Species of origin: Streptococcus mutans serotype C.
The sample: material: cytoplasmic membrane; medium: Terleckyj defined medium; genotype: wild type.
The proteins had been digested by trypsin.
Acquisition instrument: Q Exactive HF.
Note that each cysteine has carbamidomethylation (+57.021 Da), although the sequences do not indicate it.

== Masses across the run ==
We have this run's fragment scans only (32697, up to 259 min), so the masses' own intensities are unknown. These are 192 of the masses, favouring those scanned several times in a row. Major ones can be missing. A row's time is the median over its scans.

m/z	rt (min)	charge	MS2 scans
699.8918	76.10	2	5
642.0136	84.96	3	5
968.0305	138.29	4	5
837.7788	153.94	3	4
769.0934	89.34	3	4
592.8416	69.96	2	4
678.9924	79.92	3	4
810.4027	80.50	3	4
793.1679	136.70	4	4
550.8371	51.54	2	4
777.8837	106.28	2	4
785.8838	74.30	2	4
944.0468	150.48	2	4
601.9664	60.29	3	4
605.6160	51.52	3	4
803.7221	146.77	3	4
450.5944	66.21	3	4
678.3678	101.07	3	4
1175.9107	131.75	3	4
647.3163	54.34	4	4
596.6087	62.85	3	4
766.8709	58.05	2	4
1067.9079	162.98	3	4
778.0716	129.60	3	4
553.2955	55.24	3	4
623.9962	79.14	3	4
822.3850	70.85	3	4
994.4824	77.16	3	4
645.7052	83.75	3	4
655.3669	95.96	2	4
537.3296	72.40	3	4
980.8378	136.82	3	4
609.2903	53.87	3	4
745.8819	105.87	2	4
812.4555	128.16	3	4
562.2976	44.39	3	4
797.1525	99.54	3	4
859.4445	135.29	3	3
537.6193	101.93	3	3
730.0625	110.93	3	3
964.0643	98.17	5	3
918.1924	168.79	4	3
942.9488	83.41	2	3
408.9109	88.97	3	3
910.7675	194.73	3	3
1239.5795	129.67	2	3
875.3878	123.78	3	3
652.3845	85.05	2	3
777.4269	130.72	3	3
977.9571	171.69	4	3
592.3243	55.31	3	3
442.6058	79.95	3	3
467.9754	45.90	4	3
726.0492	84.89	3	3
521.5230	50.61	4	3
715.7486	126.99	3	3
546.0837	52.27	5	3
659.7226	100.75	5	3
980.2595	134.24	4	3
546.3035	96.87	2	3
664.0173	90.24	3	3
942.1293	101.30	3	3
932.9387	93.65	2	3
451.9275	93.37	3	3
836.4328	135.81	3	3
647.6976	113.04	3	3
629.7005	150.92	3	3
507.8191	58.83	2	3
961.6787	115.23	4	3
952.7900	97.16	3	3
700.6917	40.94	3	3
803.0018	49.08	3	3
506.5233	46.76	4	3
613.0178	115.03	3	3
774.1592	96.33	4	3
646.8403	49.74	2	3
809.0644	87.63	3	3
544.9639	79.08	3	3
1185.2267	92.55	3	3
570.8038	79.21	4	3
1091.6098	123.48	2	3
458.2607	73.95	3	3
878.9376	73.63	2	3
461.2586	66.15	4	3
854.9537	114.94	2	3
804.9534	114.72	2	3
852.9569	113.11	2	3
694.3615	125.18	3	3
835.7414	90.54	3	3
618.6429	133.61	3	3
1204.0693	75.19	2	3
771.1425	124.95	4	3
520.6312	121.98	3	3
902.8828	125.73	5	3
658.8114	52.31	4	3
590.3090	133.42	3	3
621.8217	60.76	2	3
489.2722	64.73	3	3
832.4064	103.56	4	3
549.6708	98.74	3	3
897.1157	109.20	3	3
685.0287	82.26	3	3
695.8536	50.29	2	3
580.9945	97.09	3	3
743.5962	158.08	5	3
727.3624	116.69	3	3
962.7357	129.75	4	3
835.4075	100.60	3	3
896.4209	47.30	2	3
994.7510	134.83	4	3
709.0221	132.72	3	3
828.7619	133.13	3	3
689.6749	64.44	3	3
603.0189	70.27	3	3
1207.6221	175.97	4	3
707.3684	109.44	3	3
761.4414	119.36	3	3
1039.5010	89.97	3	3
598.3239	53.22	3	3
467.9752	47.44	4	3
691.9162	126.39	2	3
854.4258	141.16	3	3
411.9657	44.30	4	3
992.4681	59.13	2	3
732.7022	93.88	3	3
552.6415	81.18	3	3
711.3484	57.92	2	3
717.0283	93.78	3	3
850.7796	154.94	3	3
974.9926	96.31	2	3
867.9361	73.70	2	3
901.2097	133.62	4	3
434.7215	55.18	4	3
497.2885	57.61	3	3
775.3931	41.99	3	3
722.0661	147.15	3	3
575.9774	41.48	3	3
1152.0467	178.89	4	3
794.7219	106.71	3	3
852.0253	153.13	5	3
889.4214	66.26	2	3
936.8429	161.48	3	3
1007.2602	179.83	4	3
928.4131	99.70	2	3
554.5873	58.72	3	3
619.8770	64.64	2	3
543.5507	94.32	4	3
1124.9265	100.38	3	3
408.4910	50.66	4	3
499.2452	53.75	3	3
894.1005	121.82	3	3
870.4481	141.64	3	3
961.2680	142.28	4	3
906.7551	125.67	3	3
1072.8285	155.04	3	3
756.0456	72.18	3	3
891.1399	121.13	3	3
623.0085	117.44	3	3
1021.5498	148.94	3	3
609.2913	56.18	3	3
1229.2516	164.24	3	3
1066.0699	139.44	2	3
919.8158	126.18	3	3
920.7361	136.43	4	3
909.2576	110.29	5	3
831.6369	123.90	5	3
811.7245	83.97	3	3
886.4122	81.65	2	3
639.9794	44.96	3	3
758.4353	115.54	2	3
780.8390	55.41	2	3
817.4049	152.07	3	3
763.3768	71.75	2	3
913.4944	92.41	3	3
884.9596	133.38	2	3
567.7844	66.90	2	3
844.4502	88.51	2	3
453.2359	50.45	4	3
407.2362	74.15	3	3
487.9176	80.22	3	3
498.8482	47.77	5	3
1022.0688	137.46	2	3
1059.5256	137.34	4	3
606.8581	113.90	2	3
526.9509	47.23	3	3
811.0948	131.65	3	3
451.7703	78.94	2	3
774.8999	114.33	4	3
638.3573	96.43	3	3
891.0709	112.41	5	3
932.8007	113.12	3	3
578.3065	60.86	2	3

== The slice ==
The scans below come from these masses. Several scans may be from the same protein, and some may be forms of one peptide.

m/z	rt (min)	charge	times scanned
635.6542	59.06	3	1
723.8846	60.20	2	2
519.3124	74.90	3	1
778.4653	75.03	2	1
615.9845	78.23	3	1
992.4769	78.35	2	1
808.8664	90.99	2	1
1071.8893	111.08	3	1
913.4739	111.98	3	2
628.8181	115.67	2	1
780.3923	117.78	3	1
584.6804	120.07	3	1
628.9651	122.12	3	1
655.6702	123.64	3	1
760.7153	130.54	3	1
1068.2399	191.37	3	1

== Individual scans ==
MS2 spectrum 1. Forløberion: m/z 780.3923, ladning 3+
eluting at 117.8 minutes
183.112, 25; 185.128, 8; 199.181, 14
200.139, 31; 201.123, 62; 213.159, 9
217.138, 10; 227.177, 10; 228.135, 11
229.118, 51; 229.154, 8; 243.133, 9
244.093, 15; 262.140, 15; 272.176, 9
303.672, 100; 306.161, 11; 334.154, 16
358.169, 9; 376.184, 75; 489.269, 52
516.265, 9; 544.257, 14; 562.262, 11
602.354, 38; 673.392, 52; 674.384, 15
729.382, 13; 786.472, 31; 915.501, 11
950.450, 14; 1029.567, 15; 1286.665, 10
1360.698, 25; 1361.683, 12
Assignment: EVFWIYQDQTNELAILNDK (confidence 99%)
Marked peaks:
ion	m/z
y2 +DK	262.140
y4 +LN	489.269
y5 +I	602.354
y6 +A	673.392
y7 +L	786.472
y8 +E	915.501
y9 +N	1029.567
b2 +EV	229.118
b3 +F	376.184
b4 +W	562.262
y3-H2O	358.169
b4-H2O	544.257
a2	201.123
int LA	185.128
int IL-CO	199.181
int LN-CO	200.139
int IL	227.177
int LN	228.135
int EL	243.133
int QD	244.093
int FW-CO	306.161
int FW	334.154

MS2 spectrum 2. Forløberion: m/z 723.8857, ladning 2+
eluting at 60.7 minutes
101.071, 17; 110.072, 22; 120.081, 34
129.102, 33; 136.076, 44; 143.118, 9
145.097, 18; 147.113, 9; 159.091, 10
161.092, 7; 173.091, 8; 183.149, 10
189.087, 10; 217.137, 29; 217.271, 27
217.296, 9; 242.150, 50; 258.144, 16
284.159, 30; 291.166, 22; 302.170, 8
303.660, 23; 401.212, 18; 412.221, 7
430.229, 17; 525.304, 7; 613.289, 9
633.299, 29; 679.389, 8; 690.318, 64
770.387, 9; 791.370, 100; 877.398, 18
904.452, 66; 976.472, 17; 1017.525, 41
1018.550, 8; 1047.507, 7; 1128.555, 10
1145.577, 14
Assignment: TSIQLITGPNMSGK (confidence 99%)
Marked peaks:
ion	m/z
y1 +K	147.113
y3 +SG	291.166
y6 +PNM	633.299
y7 +G	690.318
y8 +T	791.370
y9 +I	904.452
y10 +L	1017.525
y11 +Q	1145.577
b2 +TS	189.087
b3 +I	302.170
b4 +Q	430.229
y1-H2O	129.102
y11-NH3	1128.555
b3-H2O	284.159
b4-H2O	412.221
b5-H2O	525.304
a2	161.092
int IQ	242.150
Imm-Q	101.071

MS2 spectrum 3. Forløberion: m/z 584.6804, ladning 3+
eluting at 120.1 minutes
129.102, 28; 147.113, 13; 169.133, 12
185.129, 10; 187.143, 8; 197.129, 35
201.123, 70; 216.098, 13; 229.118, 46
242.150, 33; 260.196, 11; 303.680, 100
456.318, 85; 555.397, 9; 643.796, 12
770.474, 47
Assignment: DLLQLGQTLSQVPVIK (confidence 90%)
Marked peaks:
ion	m/z
y1 +K	147.113
y2 +I	260.196
y4 +PV	456.318
y5 +V	555.397
y7 +SQ	770.474
b2 +DL	229.118
y1-H2O	129.102
a2	201.123
int VP-CO	169.133
int VP	197.129
int SQ	216.098
int LQ	242.150

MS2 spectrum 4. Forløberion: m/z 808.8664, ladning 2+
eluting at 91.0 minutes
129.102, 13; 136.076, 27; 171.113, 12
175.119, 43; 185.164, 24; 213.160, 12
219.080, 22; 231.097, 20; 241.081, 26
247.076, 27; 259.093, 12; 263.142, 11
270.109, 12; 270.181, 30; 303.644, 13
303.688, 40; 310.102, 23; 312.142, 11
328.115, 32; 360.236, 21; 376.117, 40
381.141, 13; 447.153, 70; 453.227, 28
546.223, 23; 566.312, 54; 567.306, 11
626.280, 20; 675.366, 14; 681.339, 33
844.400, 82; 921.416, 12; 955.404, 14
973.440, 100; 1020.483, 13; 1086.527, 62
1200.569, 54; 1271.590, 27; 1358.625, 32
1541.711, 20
Assignment: EESANLEYDIFMR (confidence 99%)
Marked peaks:
ion	m/z
y1 +R	175.119
y3 +FM	453.227
y4 +I	566.312
y5 +D	681.339
y6 +Y	844.400
y7 +E	973.440
y8 +L	1086.527
y9 +N	1200.569
y10 +A	1271.590
y11 +S	1358.625
b2 +EE	259.093
b2-H2O	241.081
b3-H2O	328.115
b6-H2O	626.280
a2	231.097
Imm-Y	136.076

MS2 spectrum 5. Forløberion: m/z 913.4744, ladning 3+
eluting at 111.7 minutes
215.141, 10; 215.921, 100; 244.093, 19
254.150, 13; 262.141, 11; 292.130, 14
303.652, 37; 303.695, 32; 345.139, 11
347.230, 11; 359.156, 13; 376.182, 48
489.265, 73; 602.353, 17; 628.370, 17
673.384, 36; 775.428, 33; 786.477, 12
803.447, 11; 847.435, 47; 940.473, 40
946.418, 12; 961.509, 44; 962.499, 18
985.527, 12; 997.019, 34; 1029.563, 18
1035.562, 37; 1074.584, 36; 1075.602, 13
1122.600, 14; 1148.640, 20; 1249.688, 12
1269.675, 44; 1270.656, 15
Compared with scan 1, the neutral mass is about 399.25 Da heavier. Recurring here: scan 1's y2, y4, y5, y6, y7 and y9. Shifted by that mass: scan 1's b2 to 628.370 (b6 here), b3 to 775.428 (b7 here), b4 to 961.509 (b8 here).
Assignment: SAIKEVFWIYQDQTNELAILNDK (confidence 99%)
Marked peaks:
ion	m/z
y2 +DK	262.141
y3 +N	376.182
y4 +L	489.265
y5 +I	602.353
y6 +A	673.384
y7 +L	786.477
y9 +NE	1029.563
b6	628.370
b7 +F	775.428
b8 +W	961.509
b9 +I	1074.584
y3-NH3	359.156
b3-H2O	254.150
int DQT	345.139

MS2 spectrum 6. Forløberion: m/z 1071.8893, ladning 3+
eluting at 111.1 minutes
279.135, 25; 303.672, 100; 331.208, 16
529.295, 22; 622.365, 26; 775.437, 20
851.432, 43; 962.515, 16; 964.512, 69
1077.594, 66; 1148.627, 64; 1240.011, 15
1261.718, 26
Relative to scan 5, this peptide measures about 475.24 Da heavier. The peaks in common include that scan's b7. Shifted by that mass: scan 5's y3 to 851.432 (y7 here), y4 to 964.512 (y8 here), y5 to 1077.594 (y9 here), y6 to 1148.627 (y10 here), y7 to 1261.718 (y11 here).
Assignment: SAIKEVFWIYQDQTNELAILNDKYGVR (confidence 90%)
Marked peaks:
ion	m/z
y3 +GVR	331.208
y5 +KY	622.365
y7 +ND	851.432
y8 +L	964.512
y9 +I	1077.594
y10 +A	1148.627
y11 +L	1261.718
b5	529.295
b7 +VF	775.437

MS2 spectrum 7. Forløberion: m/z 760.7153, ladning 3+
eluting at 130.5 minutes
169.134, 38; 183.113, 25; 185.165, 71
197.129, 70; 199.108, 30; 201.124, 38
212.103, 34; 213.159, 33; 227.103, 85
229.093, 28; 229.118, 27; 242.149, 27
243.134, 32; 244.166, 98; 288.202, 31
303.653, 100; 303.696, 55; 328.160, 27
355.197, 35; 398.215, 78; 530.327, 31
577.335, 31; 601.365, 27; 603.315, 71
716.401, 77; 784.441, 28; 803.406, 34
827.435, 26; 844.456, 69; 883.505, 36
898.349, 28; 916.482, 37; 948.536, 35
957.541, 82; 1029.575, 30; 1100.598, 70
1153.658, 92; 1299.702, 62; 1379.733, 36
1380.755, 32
Assignment: GTATYDGMALAQAIIEYIHNK (confidence 90%)
Marked peaks:
ion	m/z
y3 +HNK	398.215
y6 +EYI	803.406
y7 +I	916.482
y8 +I	1029.575
y9 +A	1100.598
y11 +AQ	1299.702
y15-H2O(2+)	827.435
b3-H2O	212.103

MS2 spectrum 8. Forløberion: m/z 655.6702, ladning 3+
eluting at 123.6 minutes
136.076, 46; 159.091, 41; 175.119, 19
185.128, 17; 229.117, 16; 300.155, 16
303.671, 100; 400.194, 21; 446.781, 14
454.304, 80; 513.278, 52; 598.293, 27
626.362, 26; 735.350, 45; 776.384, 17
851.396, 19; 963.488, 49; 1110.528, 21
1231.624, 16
Assignment: RQDIIQTFLDHFFER (confidence 99%)
Marked peaks:
ion	m/z
y1 +R	175.119
y4 +FFE	598.293
y5 +H	735.350
y8 +FLD	1110.528
b3 +RQD	400.194
b4 +I	513.278
b5 +I	626.362

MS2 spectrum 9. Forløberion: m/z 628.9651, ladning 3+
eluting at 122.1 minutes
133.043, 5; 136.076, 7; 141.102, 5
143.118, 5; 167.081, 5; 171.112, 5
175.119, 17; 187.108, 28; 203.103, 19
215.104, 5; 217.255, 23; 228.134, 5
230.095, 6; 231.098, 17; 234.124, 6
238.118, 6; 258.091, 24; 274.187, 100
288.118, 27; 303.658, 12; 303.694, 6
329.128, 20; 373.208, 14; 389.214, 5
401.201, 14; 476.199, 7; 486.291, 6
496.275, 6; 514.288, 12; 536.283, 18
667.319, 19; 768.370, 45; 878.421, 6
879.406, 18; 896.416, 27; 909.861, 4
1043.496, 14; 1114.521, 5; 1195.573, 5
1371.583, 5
Assignment: TEGLLPCAFQTMFDVR (confidence 90%)
Marked peaks:
ion	m/z
y1 +R	175.119
y2 +V	274.187
y3 +D	389.214
y4 +F	536.283
y5 +M	667.319
y6 +T	768.370
y7 +Q	896.416
y8 +F	1043.496
y9 +A	1114.521
b2 +TE	231.098
b3 +G	288.118
b4 +L	401.201
b5 +L	514.288
y7-H2O	878.421
y7-NH3	879.406
b5-H2O	496.275
a2	203.103
a4	373.208
a5	486.291
int GL-CO	143.118
int GL	171.112
int DV-CO	187.108
int DV	215.104
int PC-CO	230.095
int PC	258.091
int PCA	329.128
int PCAF	476.199
Imm-C(cam)	133.043

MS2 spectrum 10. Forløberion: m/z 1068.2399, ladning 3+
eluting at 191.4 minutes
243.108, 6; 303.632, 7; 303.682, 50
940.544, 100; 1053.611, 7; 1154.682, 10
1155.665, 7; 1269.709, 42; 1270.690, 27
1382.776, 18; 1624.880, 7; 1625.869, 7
Assignment: TILESFASSSLESLINQIDTLPELEALIR (confidence 60%)
Marked peaks:
ion	m/z
y8	940.544
y9 +L	1053.611
y10 +T	1154.682
y11 +D	1269.709
y12 +I	1382.776
y14 +NQ	1624.880
int NQ	243.108
y14 iso1	1625.869

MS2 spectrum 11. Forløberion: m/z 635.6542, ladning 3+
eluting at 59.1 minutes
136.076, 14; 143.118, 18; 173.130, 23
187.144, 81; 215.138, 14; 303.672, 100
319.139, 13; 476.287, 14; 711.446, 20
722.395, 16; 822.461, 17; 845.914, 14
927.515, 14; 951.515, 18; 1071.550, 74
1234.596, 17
Assignment: TLFATHYHELTDLSTR (confidence 90%)
Marked peaks:
ion	m/z
y4	476.287
y9	1071.550
y10 +Y	1234.596
y14(2+)	845.914
b2 +TL	215.138
a2	187.144
Imm-Y	136.076

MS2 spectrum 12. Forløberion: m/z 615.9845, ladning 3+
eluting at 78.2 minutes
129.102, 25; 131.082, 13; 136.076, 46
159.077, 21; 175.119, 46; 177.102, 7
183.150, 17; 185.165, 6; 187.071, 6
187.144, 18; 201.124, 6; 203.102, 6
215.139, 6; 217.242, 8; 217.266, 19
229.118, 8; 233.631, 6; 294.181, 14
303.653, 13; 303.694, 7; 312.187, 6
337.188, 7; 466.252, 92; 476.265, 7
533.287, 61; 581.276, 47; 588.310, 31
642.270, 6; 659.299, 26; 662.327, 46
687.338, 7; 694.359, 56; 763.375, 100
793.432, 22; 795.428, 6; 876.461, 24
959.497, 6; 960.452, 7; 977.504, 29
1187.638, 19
Assignment: SAIDSNAPITITEGGMIR (confidence 99%)
Marked peaks:
ion	m/z
y1 +R	175.119
y4 +GMI	476.265
y5 +G	533.287
y6 +E	662.327
y7 +T	763.375
y8 +I	876.461
y9 +T	977.504
y11 +PI	1187.638
b2 +SA	159.077
b7	659.299
y9-H2O	959.497
b7-NH3	642.270
a2	131.082
int EG	187.071
int IT-CO	187.144
int ID-CO	201.124
int IT	215.139
int ID	229.118

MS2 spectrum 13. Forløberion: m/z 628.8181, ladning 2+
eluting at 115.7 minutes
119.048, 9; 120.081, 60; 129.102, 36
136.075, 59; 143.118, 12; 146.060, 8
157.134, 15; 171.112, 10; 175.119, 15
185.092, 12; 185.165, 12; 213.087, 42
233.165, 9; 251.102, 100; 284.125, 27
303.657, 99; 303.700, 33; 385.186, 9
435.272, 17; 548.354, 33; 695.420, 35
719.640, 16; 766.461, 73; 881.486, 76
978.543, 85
Assignment: DYPDAFLLFR (confidence 99%)
Marked peaks:
ion	m/z
y1 +R	175.119
y3 +LF	435.272
y4 +L	548.354
y5 +F	695.420
y6 +A	766.461
y7 +D	881.486
y8 +P	978.543
a2	251.102
int PD-CO	185.092
int PD	213.087
int PDA	284.125
Imm-F	120.081
Imm-Y	136.075

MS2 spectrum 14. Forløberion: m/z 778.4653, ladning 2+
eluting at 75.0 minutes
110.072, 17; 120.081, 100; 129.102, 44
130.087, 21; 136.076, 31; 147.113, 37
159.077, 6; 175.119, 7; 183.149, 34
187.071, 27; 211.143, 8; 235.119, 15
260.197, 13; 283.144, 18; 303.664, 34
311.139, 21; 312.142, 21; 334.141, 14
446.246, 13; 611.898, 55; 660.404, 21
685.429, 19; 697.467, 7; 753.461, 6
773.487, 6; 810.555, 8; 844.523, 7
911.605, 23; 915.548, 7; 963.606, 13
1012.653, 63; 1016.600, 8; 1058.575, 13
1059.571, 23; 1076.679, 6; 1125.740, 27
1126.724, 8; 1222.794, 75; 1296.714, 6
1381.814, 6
Assignment: GEFPITTLRPIAIK (confidence 99%)
Marked peaks:
ion	m/z
y1 +K	147.113
y2 +I	260.197
y6	697.467
y7 +L	810.555
y8 +T	911.605
y9 +T	1012.653
y10 +I	1125.740
y11 +P	1222.794
y11(2+)	611.898
y12(2+) +F	685.429
b2 +GE	187.071
b3 +F	334.141
y1-H2O	129.102
y1-NH3	130.087
a2	159.077
int PI-CO	183.149
int PI	211.143
Imm-F	120.081

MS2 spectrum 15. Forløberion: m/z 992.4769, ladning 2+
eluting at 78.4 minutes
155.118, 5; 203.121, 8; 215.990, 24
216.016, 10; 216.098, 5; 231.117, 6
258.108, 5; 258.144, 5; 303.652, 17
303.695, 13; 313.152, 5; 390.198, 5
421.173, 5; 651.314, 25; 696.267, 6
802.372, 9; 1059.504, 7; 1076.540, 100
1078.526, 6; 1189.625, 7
Assignment: VMGSQEYIPNTINFDQK (confidence 90%)
Marked peaks:
ion	m/z
y3 +DQK	390.198
y5 +NF	651.314
y9	1076.540
y10 +I	1189.625
b2 +VM	231.117
y2-NH3	258.144
y9-NH3	1059.504
a2	203.121
int SQ	216.098
int QE	258.108
int PNT	313.152
int QEY	421.173

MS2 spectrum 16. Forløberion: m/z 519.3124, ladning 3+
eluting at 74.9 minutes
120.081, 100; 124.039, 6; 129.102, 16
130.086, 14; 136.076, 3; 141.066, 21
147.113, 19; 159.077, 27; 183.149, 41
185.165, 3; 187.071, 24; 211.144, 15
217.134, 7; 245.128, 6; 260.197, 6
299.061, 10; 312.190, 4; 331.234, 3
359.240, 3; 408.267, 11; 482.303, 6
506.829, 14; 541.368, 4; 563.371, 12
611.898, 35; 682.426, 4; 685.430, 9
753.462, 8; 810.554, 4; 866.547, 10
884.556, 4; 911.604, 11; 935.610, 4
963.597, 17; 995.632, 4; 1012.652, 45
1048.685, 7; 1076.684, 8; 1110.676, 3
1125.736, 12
Same neutral mass as scan 14, at another charge and at about the same time. Recurring here: scan 14's y1, y2, y7, y8, y9, y10, y11(2+) and y12(2+).
Assignment: GEFPITTLRPIAIK (confidence 99%)
Marked peaks:
ion	m/z
y1 +K	147.113
y2 +I	260.197
y3 +A	331.234
y5 +PI	541.368
y7 +LR	810.554
y8 +T	911.604
y9 +T	1012.652
y9(2+)	506.829
y10 +I	1125.736
y10(2+)	563.371
y11(2+) +P	611.898
y11(3+)	408.267
y12(2+) +F	685.430
b2 +GE	187.071
y1-H2O	129.102
y1-NH3	130.086
y9-NH3	995.632
a2	159.077
int PI-CO	183.149
int PI	211.144
int FP-CO	217.134
int FP	245.128
int PIT	312.190
int PITTLR	682.426
Imm-F	120.081

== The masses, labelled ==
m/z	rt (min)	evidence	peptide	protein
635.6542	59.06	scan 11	TLFATHYHELTDLSTR	mutS
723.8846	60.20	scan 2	TSIQLITGPNMSGK	mutS
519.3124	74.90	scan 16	GEFPITTLRPIAIK	thyA
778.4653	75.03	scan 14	GEFPITTLRPIAIK	thyA
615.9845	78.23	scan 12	SAIDSNAPITITEGGMIR	mutS
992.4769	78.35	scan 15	VMGSQEYIPNTINFDQK	mutS
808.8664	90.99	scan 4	EESANLEYDIFMR	mutS
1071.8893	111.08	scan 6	SAIKEVFWIYQDQTNELAILNDKYGVR	thyA
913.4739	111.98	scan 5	SAIKEVFWIYQDQTNELAILNDK	thyA
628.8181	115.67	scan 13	DYPDAFLLFR	mutS
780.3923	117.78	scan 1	EVFWIYQDQTNELAILNDK	thyA
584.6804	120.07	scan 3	DLLQLGQTLSQVPVIK	mutS
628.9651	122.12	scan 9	TEGLLPCAFQTMFDVR	a variant or close relative of thyA
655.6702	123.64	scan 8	RQDIIQTFLDHFFER	mutS
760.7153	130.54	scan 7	GTATYDGMALAQAIIEYIHNK	mutS
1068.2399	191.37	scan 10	TILESFASSSLESLINQIDTLPELEALIR (uncertain)	mutS, if the peptide is right

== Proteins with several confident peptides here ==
- Scans 1, 5, 6, 9, 14 and 16: 5 peptides of Thymidylate synthase (thyA, Q8DUI4) or of its close relatives.
- Scans 2, 3, 4, 7, 8, 11, 12, 13 and 15: 9 peptides of DNA mismatch repair protein MutS (mutS, Q8DRW8). These scans cover residues 19-28, 308-322, 351-366, 396-413, 505-517, 578-608, 686-706 and 711-726 of its 849 residues. Scan 10 may belong here too.